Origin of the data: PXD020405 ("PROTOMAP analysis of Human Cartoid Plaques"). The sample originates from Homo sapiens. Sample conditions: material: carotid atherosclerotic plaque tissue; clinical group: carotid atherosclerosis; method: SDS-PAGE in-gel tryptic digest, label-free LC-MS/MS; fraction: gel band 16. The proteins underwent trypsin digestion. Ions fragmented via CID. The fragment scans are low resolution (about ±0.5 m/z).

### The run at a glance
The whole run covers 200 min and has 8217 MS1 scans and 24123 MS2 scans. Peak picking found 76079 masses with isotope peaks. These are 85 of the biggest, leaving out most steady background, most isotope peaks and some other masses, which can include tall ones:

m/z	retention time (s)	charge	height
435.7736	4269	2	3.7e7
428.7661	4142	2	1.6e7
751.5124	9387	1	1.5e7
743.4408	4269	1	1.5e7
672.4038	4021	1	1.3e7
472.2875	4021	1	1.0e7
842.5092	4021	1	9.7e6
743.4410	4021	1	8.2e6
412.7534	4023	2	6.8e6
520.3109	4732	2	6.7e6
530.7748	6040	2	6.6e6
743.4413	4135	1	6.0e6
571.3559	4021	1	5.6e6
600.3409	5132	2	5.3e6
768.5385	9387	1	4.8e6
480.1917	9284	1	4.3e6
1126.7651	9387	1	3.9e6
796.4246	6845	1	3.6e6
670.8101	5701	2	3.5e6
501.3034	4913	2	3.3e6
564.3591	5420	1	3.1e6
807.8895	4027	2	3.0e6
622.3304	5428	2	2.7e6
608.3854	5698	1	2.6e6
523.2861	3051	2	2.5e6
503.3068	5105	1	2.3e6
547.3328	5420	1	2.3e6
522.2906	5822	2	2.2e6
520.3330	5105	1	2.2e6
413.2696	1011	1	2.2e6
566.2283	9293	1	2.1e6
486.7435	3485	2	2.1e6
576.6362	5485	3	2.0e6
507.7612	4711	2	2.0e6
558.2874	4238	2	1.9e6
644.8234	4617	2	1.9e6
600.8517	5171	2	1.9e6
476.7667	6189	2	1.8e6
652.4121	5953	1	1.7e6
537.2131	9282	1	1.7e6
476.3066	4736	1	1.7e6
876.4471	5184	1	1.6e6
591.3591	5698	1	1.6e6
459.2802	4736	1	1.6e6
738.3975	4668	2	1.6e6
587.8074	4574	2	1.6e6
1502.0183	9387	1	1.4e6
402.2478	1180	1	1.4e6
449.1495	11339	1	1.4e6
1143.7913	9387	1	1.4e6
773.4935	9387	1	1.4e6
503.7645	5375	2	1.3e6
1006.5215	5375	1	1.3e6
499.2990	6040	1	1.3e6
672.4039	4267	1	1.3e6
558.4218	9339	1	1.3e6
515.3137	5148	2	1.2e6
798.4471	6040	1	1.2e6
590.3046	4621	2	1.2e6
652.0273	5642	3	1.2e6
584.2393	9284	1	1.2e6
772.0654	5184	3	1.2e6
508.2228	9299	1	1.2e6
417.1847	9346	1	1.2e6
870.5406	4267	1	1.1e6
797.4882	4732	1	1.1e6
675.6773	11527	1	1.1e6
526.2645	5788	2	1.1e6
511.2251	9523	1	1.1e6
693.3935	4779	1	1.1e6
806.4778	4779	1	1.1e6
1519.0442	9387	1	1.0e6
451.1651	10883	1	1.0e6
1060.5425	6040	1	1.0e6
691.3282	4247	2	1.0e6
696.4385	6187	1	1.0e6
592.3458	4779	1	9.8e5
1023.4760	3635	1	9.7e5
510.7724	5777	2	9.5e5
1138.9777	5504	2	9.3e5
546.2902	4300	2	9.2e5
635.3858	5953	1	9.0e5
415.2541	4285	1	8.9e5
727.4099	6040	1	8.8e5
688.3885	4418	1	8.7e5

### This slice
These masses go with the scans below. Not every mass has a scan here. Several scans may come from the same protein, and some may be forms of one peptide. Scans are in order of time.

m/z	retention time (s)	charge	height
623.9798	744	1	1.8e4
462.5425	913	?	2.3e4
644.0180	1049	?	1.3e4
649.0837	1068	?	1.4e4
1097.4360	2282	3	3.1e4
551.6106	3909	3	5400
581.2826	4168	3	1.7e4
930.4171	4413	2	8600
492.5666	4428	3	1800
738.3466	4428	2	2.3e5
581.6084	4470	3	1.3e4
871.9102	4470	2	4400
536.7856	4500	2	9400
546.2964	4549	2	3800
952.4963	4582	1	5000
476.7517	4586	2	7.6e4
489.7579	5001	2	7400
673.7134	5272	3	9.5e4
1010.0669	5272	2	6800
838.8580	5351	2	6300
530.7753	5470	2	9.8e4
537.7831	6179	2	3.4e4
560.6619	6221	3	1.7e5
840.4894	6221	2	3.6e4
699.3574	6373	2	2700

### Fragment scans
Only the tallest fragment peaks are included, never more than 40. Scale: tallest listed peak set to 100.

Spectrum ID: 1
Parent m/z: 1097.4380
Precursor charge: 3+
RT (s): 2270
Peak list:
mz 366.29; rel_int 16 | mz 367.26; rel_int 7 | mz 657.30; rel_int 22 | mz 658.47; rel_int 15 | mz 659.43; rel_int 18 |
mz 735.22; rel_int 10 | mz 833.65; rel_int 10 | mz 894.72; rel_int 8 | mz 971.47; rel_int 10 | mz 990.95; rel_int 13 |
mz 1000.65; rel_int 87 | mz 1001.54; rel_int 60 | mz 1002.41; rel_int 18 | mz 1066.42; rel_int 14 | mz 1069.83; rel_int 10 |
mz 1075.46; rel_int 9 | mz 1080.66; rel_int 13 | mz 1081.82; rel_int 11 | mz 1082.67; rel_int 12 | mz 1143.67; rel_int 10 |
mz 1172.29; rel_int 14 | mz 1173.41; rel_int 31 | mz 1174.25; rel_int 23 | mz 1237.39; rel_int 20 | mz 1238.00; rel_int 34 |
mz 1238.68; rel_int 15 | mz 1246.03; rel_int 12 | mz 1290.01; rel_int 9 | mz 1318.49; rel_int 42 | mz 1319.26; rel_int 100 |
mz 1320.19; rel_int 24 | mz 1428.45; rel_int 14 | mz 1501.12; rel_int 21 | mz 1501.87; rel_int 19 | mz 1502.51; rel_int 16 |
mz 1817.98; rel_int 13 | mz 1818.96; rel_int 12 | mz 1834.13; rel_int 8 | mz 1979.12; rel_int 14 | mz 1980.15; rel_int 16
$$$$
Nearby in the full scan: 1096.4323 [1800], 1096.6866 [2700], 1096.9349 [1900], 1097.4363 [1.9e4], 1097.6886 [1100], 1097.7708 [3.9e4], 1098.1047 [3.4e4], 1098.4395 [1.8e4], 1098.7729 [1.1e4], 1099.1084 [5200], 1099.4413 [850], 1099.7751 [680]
Likeliest peptide: no confident match

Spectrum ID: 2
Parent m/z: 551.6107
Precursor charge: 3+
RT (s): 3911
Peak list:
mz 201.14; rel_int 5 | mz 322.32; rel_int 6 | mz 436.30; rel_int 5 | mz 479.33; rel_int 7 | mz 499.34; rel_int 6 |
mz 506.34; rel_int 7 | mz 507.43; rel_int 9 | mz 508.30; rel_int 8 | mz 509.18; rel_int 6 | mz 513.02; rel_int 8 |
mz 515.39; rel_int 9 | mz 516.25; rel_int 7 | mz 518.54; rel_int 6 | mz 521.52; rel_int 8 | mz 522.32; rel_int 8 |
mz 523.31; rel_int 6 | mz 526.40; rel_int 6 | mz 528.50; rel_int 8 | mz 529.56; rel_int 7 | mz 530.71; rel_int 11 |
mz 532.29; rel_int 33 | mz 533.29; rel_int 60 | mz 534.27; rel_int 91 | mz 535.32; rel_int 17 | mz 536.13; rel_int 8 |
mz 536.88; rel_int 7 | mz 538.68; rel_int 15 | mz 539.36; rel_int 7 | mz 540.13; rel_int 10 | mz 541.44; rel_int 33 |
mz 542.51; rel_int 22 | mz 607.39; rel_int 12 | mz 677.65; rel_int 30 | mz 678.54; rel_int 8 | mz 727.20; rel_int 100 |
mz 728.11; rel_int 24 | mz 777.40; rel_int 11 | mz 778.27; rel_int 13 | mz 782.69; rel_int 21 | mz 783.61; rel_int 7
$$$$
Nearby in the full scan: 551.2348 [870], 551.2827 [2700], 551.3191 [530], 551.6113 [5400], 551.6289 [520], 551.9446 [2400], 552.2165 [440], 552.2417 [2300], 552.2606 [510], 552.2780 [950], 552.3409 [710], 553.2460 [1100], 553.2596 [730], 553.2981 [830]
Likeliest peptide: SDPGLLTNTM(ox)DVFVK (50%)
From: DNA-dependent protein kinase catalytic subunit (PRKDC, P78527), if the peptide is right
Annotated peaks: 607.39 is y5, 677.65 is y12++

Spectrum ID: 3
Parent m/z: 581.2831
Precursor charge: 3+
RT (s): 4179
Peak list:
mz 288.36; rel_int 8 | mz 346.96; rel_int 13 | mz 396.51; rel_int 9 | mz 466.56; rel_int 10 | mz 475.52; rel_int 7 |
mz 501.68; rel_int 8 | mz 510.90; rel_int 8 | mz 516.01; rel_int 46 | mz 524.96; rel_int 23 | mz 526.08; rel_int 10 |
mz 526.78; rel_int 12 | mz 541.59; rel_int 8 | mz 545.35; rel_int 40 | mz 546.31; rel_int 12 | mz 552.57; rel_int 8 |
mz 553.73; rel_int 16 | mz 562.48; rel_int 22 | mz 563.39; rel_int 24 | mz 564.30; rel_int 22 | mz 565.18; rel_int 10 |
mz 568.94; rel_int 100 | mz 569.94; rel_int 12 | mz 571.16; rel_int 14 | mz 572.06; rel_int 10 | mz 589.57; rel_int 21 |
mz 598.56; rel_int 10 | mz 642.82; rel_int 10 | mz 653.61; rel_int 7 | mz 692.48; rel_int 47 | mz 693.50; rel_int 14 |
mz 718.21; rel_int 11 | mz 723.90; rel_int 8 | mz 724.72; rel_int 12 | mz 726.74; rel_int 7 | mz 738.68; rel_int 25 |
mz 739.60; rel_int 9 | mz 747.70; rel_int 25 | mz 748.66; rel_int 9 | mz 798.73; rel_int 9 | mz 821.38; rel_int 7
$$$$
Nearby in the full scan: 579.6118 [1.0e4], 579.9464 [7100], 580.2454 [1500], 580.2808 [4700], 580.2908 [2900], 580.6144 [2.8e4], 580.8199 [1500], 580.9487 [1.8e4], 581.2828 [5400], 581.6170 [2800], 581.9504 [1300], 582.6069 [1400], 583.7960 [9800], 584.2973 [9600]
Likeliest peptide: not identified

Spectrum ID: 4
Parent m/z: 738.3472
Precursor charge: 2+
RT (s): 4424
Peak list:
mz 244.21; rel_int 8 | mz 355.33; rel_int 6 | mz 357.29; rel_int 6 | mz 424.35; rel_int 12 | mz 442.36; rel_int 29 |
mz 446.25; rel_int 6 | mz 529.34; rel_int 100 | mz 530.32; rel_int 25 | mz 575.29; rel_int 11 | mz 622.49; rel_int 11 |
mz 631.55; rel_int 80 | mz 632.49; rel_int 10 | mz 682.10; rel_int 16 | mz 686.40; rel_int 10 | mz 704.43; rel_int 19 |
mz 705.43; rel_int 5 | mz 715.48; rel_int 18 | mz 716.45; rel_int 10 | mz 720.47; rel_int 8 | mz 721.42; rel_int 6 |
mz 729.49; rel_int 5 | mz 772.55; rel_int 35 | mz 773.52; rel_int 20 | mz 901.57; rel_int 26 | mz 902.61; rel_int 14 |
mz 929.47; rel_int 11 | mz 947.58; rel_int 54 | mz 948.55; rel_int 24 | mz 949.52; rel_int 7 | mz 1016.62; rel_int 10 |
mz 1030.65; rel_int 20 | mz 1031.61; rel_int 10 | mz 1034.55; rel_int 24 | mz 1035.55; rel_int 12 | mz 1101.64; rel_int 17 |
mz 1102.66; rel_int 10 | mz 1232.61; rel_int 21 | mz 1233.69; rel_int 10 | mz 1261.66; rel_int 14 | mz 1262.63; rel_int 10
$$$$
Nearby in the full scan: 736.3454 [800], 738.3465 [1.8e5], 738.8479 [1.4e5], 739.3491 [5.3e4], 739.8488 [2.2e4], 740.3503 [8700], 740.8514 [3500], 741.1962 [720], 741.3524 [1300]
Likeliest peptide: ITC(cam)AEEGWSPTPK (99%)
From: Complement factor H-related protein 2 (CFHR2, P36980)
Annotated peaks: 244.21 is y2, 357.29 is b3-H2O, 424.35 is y4-H2O, 442.36 is y4, 446.25 is b4, 529.34 is y5, 530.32 is y5 M+1, 575.29 is b5, 622.49 is y11-H2O++, 631.55 is y11++, 682.10 is y12++, 686.40 is b6-H2O, 704.43 is b6, 705.43 is b6 M+1, 715.48 is y6, 716.45 is y6 M+1, 729.49 is precursor-H2O++, 772.55 is y7, 773.52 is y7 M+1, 901.57 is y8, 902.61 is y8 M+1, 929.47 is b8-H2O, 947.58 is b8, 948.55 is b8 M+1, 1016.62 is b9-H2O, 1030.65 is y9, 1031.61 is y9 M+1, 1034.55 is b9, 1035.55 is b9 M+1, 1101.64 is y10, 1102.66 is y10 M+1, 1232.61 is b11, 1233.69 is b11 M+1, 1261.66 is y11, 1262.63 is y11 M+1

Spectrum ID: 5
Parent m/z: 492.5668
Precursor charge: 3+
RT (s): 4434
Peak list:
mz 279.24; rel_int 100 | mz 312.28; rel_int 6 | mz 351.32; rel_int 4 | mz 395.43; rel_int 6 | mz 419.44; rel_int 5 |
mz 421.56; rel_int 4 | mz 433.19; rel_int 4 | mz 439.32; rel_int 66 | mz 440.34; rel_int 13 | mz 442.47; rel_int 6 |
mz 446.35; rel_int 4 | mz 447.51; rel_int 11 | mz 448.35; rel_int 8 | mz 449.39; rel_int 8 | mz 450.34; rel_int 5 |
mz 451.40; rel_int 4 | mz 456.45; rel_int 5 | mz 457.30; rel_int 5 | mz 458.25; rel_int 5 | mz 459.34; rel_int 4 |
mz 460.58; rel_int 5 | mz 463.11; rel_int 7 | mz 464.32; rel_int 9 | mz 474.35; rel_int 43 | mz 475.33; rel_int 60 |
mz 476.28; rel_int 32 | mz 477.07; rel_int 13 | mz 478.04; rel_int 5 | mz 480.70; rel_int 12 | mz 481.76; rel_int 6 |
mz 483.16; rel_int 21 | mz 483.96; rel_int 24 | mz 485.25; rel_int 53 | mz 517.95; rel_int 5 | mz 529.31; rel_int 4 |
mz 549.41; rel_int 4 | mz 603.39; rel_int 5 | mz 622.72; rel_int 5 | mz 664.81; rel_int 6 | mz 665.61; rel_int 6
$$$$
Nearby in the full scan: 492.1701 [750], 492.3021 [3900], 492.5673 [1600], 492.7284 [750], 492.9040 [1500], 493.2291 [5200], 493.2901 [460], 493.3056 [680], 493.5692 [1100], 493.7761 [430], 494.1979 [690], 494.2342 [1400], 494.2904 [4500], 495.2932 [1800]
Likeliest peptide: ITC(cam)AEEGWSPTPK (90%)
From: Complement factor H-related protein 2 (CFHR2, P36980)
Annotated peaks: 446.35 is b4, 474.35 is b8++, 529.31 is y5

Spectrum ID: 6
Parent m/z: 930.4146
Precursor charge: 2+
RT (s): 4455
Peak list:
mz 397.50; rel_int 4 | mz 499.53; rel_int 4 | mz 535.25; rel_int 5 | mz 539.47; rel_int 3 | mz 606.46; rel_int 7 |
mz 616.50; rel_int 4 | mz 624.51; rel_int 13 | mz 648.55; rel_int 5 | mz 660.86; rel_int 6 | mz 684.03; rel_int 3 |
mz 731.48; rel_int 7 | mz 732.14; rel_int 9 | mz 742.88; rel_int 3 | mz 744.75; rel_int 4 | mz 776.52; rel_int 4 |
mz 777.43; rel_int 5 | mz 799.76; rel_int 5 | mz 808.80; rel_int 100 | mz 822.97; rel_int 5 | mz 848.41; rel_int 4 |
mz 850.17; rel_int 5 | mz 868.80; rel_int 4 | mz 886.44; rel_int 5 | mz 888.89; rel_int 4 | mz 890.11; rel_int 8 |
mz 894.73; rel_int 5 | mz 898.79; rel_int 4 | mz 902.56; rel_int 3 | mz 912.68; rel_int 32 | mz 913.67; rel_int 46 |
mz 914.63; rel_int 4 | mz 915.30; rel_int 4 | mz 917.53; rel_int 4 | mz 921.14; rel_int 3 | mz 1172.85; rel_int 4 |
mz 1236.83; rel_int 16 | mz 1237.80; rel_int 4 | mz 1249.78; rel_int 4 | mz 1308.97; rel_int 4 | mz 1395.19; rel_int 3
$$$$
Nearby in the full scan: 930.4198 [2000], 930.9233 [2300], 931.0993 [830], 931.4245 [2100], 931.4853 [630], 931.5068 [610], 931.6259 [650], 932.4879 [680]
Likeliest peptide: EDPGPGAGPSM(ox)AETEALSK (90%)
From: Isoform 3 of Protein HTATIP2 (HTATIP2, Q9BUP3-3)
Annotated peaks: 535.25 is b6-H2O, 606.46 is b7-H2O, 624.51 is b7, 648.55 is y6, 731.48 is y15++, 777.43 is y7, 808.80 is y17++, 1236.83 is y12, 1237.80 is y12 M+1

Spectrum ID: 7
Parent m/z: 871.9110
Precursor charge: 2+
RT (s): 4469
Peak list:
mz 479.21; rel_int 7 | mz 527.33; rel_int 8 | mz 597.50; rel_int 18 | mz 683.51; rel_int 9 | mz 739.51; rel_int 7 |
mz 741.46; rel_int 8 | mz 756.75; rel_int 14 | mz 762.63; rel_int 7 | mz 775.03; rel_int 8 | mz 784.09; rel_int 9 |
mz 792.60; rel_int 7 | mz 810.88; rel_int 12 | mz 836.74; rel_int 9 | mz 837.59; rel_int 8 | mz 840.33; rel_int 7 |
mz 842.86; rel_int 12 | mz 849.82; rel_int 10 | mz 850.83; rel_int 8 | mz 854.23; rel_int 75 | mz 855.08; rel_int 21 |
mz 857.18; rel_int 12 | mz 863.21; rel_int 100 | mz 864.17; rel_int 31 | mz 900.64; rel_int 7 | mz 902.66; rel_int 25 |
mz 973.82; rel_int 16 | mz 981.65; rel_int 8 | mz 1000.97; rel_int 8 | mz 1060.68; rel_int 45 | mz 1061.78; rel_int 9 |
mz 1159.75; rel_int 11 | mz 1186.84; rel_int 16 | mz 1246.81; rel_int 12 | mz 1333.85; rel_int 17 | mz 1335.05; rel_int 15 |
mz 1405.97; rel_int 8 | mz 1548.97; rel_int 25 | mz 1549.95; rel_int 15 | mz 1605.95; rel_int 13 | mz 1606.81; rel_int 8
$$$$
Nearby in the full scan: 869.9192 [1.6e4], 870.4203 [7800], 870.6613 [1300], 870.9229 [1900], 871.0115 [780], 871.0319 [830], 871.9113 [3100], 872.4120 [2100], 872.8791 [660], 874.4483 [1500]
Likeliest peptide: HGGSASSVSASAFASTYR (99%)
From: Lysyl oxidase homolog 1 (LOXL1, Q08397)
Annotated peaks: 597.50 is y5, 683.51 is b8, 775.03 is y16++, 863.21 is precursor-H2O++, 900.64 is a11, 902.66 is y8, 973.82 is y9, 981.65 is b12-H2O, 1060.68 is y10, 1061.78 is y10 M+1, 1159.75 is y11, 1246.81 is y12, 1333.85 is y13, 1335.05 is y13 M+1, 1548.97 is y16, 1549.95 is y16 M+1, 1605.95 is y17, 1606.81 is y17 M+1

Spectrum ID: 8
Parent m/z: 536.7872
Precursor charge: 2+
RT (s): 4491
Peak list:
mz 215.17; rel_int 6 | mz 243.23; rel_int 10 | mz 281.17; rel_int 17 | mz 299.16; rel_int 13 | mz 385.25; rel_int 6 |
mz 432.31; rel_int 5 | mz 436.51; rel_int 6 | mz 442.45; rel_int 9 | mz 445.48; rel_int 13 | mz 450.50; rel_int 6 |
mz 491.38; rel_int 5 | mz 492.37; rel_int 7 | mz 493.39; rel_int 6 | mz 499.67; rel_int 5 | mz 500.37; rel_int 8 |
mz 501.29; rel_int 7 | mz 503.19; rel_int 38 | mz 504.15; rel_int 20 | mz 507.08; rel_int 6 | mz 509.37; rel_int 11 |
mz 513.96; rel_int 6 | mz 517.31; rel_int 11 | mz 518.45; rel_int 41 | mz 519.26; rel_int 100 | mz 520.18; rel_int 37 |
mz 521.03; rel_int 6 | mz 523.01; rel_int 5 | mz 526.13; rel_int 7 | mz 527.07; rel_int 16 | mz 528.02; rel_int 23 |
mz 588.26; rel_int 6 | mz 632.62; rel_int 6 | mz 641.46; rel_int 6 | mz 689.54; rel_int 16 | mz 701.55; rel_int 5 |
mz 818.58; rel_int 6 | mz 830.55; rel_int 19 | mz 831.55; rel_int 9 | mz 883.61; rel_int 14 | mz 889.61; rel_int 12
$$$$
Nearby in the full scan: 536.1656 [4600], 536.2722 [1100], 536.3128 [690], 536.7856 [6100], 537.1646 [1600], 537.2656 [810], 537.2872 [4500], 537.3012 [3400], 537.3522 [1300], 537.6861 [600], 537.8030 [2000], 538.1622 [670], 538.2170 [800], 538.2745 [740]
Likeliest peptide: IEEIRLEGN (75%)
From: Mimecan (OGN, P20774), if the peptide is right
Annotated peaks: 215.17 is a2, 243.23 is b2, 432.31 is y4, 442.45 is b7++, 528.02 is precursor-H2O++, 588.26 is y5, 641.46 is b5, 701.55 is y6, 830.55 is y7, 831.55 is y7 M+1, 883.61 is b7

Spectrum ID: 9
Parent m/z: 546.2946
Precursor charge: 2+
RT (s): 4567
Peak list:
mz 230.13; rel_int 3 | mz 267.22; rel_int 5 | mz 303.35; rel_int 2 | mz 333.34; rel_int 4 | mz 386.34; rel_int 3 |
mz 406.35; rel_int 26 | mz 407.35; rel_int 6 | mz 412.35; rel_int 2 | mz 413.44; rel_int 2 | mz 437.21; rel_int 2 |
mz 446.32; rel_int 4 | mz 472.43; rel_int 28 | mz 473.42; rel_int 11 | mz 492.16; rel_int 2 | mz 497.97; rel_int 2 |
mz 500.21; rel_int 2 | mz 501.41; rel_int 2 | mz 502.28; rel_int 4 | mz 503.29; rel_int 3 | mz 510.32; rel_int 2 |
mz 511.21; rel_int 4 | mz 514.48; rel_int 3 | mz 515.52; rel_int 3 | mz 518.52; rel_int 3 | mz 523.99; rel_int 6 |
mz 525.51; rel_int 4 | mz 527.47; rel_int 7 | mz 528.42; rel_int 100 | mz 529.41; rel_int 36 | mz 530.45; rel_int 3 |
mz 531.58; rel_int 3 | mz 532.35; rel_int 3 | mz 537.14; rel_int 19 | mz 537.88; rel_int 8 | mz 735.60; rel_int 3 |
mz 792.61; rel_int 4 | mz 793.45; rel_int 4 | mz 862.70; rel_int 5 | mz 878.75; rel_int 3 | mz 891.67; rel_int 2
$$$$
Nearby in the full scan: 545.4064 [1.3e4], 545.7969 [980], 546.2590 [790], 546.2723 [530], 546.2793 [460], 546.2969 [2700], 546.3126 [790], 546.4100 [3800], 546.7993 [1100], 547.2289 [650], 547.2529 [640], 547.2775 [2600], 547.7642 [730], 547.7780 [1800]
Likeliest peptide: LSVGSVYRPN (55%)
From: Lysyl oxidase homolog 1 (LOXL1, Q08397), if the peptide is right
Annotated peaks: 386.34 is y3, 515.52 is a6, 525.51 is b6-H2O, 532.35 is y4-NH3, 537.14 is precursor-H2O++, 735.60 is y6, 792.61 is y7, 862.70 is b8, 891.67 is y8

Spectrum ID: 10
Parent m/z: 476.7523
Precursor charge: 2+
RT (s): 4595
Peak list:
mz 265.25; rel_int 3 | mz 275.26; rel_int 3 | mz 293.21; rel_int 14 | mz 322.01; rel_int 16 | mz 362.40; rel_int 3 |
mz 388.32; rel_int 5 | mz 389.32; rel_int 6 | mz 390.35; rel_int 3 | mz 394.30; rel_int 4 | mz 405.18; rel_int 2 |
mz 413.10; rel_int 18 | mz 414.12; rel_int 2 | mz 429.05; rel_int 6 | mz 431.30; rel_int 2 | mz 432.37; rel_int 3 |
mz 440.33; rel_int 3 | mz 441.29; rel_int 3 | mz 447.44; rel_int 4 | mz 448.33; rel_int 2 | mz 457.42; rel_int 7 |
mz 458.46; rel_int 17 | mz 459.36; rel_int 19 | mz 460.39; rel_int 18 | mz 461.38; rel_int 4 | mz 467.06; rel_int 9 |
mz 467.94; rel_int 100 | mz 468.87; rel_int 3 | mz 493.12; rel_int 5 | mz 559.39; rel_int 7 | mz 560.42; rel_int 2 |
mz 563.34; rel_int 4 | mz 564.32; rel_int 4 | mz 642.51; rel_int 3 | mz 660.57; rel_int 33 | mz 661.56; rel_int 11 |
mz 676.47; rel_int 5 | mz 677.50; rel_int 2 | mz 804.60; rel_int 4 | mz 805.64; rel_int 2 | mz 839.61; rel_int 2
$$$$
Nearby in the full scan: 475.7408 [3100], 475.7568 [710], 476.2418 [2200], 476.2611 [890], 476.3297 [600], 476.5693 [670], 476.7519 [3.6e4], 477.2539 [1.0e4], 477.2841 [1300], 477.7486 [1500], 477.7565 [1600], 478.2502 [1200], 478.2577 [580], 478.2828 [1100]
Likeliest peptide: M(ox)VM(ox)VANKK (98%)
From: Zinc finger CCCH domain-containing protein 14 (ZC3H14, Q6PJT7)
Annotated peaks: 275.26 is y2, 389.32 is y3, 394.30 is b3, 460.39 is y4, 461.38 is y4 M+1, 467.94 is precursor-H2O++, 559.39 is y5, 560.42 is y5 M+1, 564.32 is b5

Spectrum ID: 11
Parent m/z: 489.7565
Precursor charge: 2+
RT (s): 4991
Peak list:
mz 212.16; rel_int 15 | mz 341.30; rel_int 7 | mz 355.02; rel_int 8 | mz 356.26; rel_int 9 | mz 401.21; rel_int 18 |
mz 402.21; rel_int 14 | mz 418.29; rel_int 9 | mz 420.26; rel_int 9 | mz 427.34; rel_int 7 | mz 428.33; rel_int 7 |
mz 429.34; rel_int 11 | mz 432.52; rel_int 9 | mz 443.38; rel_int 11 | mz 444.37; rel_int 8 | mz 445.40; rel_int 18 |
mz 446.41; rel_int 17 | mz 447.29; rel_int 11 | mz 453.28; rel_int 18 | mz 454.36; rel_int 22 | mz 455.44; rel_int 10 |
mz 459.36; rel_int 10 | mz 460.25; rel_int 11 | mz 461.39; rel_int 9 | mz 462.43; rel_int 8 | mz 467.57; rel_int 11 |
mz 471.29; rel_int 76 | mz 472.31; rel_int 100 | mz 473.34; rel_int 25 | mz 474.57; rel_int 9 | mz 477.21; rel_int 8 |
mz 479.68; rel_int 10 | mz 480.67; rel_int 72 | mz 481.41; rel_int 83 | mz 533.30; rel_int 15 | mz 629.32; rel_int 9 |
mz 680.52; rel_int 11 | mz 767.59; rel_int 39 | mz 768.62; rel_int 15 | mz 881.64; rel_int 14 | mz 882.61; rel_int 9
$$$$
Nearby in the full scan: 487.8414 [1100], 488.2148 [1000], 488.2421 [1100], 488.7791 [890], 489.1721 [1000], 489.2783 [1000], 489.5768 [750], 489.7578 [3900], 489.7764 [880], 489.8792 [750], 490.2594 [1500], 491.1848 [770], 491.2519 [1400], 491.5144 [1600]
Likeliest peptide: PNSFIC(cam)LK (99%)
From: Mimecan (OGN, P20774)
Annotated peaks: 212.16 is b2, 420.26 is y3, 429.34 is b4-NH3, 480.67 is precursor-H2O++, 533.30 is y4, 680.52 is y5, 767.59 is y6, 768.62 is y6 M+1, 881.64 is y7, 882.61 is y7 M+1

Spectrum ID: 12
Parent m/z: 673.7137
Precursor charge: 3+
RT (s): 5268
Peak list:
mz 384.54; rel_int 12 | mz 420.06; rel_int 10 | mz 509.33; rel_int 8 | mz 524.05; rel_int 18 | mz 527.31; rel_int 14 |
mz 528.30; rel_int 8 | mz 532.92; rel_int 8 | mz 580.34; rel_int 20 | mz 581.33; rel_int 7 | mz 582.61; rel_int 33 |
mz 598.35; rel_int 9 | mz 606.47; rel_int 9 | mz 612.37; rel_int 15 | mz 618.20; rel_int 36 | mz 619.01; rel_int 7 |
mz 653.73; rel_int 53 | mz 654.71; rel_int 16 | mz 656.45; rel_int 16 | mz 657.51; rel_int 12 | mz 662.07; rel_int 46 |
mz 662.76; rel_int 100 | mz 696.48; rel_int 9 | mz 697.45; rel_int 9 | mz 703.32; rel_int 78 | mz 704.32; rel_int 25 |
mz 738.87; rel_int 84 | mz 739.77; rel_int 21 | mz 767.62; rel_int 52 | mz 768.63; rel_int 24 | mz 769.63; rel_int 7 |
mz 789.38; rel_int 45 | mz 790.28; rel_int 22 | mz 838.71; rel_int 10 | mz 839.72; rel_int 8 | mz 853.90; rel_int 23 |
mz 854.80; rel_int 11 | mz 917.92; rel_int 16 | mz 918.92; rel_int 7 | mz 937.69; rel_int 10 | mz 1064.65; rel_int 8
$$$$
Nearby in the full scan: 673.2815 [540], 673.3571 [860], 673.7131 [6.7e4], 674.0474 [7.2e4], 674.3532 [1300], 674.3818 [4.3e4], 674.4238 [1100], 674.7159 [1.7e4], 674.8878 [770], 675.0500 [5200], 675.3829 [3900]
Likeliest peptide: QGQETAVAPSLVAPALNKPK (99%)
From: Microtubule-associated protein RP/EB family member 1 (MAPRE1, Q15691)
Annotated peaks: 384.54 is y7++, 420.06 is y8++, 532.92 is b11-H2O++, 582.61 is b12-H2O++, 612.37 is y18+++, 618.20 is y12++, 653.73 is y13++, 696.48 is b7-H2O, 703.32 is y14++, 738.87 is y15++, 767.62 is y7 or b16++, 789.38 is y16++, 838.71 is y8, 853.90 is y17++, 917.92 is y18++

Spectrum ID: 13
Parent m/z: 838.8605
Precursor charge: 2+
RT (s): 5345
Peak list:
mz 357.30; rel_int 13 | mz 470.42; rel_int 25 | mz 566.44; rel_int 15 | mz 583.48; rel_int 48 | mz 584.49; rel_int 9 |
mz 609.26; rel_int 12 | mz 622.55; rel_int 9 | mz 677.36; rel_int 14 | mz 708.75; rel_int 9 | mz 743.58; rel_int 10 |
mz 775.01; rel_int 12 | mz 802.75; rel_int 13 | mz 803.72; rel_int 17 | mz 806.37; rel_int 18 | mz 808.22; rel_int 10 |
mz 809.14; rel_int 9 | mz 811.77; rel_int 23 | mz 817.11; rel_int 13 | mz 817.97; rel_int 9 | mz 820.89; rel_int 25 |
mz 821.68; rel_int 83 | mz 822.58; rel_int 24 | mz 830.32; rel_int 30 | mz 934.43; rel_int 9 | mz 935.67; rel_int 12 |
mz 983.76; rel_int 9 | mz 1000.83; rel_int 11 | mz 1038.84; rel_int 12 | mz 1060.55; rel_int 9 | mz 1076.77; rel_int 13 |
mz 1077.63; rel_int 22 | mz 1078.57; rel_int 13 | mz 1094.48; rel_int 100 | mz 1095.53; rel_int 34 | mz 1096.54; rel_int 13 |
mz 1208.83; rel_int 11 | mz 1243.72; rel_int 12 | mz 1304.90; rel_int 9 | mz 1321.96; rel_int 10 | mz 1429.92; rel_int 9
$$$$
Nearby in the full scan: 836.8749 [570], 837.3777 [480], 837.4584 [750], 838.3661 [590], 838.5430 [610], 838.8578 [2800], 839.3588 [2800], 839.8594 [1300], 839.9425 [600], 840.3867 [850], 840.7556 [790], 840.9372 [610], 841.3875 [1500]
Likeliest peptide: NIELIC(cam)QENEGEND (99%)
From: Microtubule-associated protein RP/EB family member 1 (MAPRE1, Q15691)
Annotated peaks: 357.30 is b3, 470.42 is b4, 566.44 is b5-NH3, 583.48 is b5, 584.49 is b5 M+1, 677.36 is y6, 743.58 is b6, 806.37 is y7, 934.43 is y8, 1094.48 is y9, 1095.53 is y9 M+1, 1243.72 is b10

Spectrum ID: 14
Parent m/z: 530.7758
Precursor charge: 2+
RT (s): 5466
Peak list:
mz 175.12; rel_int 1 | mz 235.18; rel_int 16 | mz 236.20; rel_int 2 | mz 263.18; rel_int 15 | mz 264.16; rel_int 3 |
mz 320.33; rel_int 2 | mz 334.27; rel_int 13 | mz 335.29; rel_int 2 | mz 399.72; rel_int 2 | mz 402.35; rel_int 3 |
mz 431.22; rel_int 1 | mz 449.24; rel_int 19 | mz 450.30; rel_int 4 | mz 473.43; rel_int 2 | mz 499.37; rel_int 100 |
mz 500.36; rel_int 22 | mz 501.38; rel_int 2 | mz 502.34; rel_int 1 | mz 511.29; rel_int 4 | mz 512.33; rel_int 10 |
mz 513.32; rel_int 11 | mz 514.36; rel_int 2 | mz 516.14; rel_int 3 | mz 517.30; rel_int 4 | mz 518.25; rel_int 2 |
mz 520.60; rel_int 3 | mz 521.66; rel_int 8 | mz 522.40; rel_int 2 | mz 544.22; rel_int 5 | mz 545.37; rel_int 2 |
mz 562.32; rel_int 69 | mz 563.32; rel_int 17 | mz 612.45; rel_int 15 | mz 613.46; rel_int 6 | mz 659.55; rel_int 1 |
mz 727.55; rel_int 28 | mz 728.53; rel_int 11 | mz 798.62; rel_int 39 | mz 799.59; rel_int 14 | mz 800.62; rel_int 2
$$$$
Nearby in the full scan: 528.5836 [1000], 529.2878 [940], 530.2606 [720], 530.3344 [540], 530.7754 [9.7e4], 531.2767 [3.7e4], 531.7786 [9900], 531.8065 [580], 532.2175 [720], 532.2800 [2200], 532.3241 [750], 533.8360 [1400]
Likeliest peptide: DFADIPNLR (99%)
From: Mimecan (OGN, P20774)
Annotated peaks: 235.18 is a2, 263.18 is b2, 334.27 is b3, 399.72 is y7++, 402.35 is y3, 431.22 is b4-H2O, 449.24 is b4, 450.30 is b4 M+1, 499.37 is y4, 500.36 is y4 M+1, 544.22 is b5-H2O, 545.37 is b5-H2O M+1, 562.32 is b5, 563.32 is b5 M+1, 612.45 is y5, 613.46 is y5 M+1, 727.55 is y6, 728.53 is y6 M+1, 798.62 is y7, 799.59 is y7 M+1

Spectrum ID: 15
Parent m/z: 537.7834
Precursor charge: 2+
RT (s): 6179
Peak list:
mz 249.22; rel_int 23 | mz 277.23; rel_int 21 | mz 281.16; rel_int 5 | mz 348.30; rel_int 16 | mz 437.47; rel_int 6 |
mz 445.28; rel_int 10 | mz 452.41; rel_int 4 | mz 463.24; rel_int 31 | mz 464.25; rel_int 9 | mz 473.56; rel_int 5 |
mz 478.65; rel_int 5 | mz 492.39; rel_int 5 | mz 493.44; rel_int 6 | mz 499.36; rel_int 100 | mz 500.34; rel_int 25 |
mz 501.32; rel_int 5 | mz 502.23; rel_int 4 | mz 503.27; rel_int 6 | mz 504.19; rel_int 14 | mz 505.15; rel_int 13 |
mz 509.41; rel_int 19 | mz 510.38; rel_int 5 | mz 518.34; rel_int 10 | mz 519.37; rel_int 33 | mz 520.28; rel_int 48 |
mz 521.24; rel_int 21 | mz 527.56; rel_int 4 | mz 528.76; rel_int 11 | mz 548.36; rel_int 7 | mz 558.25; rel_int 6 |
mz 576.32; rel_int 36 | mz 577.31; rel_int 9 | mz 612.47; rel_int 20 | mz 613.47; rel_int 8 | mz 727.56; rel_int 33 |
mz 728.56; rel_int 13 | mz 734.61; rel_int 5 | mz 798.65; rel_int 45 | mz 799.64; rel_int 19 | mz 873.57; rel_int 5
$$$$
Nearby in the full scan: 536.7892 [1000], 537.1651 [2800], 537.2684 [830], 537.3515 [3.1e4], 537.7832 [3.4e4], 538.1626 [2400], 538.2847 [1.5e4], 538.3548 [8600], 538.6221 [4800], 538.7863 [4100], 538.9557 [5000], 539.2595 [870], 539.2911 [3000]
Likeliest peptide: unidentified

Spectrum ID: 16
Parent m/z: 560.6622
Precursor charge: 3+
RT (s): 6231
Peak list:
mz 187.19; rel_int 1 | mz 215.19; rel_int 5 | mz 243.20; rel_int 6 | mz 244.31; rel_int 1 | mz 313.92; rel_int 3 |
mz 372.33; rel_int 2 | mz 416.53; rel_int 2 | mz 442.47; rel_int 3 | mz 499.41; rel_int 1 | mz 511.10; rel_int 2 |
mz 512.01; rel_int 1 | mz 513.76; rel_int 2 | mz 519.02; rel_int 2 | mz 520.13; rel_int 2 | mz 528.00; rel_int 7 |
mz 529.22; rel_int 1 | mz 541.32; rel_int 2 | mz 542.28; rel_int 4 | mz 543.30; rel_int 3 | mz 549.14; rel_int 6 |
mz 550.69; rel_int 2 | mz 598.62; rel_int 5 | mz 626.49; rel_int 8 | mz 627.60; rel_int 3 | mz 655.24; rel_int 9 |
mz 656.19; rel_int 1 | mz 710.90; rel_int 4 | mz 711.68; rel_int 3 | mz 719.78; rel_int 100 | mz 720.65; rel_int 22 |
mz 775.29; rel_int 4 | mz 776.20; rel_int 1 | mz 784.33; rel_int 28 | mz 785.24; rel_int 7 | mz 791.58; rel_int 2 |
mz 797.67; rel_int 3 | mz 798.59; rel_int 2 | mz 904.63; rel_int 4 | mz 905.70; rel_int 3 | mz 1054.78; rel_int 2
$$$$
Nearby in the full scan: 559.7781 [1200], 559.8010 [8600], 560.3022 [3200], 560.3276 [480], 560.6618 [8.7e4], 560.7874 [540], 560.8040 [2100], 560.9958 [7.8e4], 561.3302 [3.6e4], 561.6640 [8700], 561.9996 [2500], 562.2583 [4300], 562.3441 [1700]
Likeliest peptide: IEEIRLEGNPIVLGK (99%)
From: Mimecan (OGN, P20774)
Annotated peaks: 215.19 is a2, 243.20 is b2, 313.92 is y6++, 442.47 is b7++, 528.00 is b9++, 598.62 is y11++, 626.49 is y6, 627.60 is y6 M+1, 655.24 is y12++, 719.78 is y13++, 784.33 is y14++, 797.67 is y8, 798.59 is y8 M+1

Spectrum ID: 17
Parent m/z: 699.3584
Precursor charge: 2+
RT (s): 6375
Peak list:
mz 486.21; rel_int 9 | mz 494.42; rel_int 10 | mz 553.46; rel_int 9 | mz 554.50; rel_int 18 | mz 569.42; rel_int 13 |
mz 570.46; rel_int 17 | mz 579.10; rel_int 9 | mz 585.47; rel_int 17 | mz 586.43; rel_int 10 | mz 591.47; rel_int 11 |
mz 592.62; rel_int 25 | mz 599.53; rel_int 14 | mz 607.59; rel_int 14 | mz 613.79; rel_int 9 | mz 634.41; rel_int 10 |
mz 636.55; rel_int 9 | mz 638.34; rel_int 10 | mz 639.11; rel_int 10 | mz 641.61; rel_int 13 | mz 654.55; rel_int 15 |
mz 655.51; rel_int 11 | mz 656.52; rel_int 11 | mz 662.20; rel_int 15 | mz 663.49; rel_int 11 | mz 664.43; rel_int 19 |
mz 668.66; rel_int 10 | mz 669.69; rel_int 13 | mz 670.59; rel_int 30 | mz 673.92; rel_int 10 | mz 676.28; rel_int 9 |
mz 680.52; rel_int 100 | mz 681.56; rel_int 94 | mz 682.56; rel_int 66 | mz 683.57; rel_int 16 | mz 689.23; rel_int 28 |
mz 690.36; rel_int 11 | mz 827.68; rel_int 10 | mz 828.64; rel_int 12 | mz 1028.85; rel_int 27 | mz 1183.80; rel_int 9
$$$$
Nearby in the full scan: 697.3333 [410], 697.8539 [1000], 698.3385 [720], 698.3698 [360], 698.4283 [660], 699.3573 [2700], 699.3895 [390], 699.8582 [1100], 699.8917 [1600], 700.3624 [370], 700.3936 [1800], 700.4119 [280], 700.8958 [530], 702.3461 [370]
Likeliest peptide: TLNNQFASFIDK (90%)
From: Keratin, type II cytoskeletal 78 (KRT78, Q8N1N4) (or a close relative), a common contaminant
Annotated peaks: 680.52 is y6, 1183.80 is y10

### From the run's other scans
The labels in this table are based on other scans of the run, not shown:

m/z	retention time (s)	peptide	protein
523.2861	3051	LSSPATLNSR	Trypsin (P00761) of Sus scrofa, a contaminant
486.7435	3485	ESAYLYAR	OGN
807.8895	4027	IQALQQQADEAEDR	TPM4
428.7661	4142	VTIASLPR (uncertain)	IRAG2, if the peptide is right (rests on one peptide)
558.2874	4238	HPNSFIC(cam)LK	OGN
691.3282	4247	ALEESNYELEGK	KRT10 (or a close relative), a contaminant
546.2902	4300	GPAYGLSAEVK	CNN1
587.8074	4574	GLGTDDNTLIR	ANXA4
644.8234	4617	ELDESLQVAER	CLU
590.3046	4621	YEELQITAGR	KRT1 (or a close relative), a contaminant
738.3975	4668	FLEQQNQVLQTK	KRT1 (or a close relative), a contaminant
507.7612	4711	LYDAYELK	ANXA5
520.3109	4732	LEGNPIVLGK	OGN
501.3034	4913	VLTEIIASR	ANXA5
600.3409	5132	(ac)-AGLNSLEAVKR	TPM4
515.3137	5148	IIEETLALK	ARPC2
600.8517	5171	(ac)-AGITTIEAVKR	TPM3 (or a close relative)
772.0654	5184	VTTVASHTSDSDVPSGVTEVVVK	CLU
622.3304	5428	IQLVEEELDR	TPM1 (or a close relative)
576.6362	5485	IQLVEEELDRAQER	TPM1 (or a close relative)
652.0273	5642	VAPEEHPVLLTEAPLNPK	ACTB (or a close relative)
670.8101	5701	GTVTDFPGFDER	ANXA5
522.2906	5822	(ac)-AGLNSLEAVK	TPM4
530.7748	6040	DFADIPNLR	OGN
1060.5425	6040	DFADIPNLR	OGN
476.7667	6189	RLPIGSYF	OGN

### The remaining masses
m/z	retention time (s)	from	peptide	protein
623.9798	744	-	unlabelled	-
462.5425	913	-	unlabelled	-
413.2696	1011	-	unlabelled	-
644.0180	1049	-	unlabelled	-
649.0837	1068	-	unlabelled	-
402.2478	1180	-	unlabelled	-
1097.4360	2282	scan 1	unlabelled	-
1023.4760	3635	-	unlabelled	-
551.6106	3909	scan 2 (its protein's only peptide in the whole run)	SDPGLLTNTM(ox)DVFVK (uncertain)	PRKDC, if the peptide is right (rests on one peptide)
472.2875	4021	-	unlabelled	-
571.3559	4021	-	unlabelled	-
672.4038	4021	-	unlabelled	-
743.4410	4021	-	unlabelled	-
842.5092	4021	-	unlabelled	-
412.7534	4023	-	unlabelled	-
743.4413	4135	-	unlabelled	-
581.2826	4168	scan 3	unlabelled	-
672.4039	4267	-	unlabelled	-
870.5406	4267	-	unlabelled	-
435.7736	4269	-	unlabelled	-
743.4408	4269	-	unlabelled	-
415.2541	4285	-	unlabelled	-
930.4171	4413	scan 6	EDPGPGAGPSM(ox)AETEALSK	HTATIP2
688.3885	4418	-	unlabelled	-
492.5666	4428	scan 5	ITC(cam)AEEGWSPTPK	CFHR2
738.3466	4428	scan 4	ITC(cam)AEEGWSPTPK	CFHR2
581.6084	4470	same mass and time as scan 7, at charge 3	HGGSASSVSASAFASTYR	LOXL1
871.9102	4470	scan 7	HGGSASSVSASAFASTYR	LOXL1
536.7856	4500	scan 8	IEEIRLEGN (uncertain)	OGN, if the peptide is right
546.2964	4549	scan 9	LSVGSVYRPN (uncertain)	LOXL1, if the peptide is right
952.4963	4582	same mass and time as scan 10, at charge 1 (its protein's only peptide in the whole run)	M(ox)VM(ox)VANKK	ZC3H14 (rests on one peptide)
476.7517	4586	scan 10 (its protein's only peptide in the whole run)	M(ox)VM(ox)VANKK	ZC3H14 (rests on one peptide)
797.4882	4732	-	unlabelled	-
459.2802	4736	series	likely a PEG-type polymer or detergent, one of a series with steps of C2H4O	-
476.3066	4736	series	likely a PEG-type polymer or detergent, one of a series with steps of C2H4O	-
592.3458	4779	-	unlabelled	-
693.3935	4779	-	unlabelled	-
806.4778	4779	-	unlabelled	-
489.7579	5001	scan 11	PNSFIC(cam)LK	OGN
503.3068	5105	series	likely a PEG-type polymer or detergent, one of a series with steps of C2H4O	-
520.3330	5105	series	likely a PEG-type polymer or detergent, one of a series with steps of C2H4O	-
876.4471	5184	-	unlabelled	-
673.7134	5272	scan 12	QGQETAVAPSLVAPALNKPK	MAPRE1
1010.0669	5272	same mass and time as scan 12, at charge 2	QGQETAVAPSLVAPALNKPK	MAPRE1
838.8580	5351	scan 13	NIELIC(cam)QENEGEND	MAPRE1
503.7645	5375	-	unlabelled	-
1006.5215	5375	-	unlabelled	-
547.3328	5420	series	likely a PEG-type polymer or detergent, one of a series with steps of C2H4O	-
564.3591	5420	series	likely a PEG-type polymer or detergent, one of a series with steps of C2H4O	-
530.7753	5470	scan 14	DFADIPNLR	OGN
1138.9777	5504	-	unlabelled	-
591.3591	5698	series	likely a PEG-type polymer or detergent, one of a series with steps of C2H4O	-
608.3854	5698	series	likely a PEG-type polymer or detergent, one of a series with steps of C2H4O	-
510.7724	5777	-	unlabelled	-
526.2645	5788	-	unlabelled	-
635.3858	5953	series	likely a PEG-type polymer or detergent, one of a series with steps of C2H4O	-
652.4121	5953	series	likely a PEG-type polymer or detergent, one of a series with steps of C2H4O	-
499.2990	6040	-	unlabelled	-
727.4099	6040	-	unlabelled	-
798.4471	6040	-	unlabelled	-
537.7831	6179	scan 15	unlabelled	-
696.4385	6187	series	likely a PEG-type polymer or detergent, one of a series with steps of C2H4O	-
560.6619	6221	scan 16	IEEIRLEGNPIVLGK	OGN
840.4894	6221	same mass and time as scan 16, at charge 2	IEEIRLEGNPIVLGK	OGN
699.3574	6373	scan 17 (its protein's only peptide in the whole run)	TLNNQFASFIDK	KRT78 (or a close relative), a contaminant (rests on one peptide)
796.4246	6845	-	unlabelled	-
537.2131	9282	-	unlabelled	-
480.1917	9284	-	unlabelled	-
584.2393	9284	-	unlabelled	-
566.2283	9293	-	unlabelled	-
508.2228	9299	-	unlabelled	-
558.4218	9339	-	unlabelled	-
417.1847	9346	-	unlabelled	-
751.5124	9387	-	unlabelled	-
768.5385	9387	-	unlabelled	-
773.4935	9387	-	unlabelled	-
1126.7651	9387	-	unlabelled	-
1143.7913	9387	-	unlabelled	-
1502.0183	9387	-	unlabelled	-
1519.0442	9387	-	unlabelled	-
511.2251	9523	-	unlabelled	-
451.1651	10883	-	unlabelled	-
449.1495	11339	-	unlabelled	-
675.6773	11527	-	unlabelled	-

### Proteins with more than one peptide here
- Scans 11, 14 and 16: 3 peptides of Mimecan (OGN, P20774). These scans cover residues 138-146, 267-281 and 283-290 of its 298 residues. Scan 8 may belong here too.
- Scans 12 and 13: 2 peptides of Microtubule-associated protein RP/EB family member 1 (MAPRE1, Q15691). These scans cover residues 131-150 and 223-236 of its 268 residues.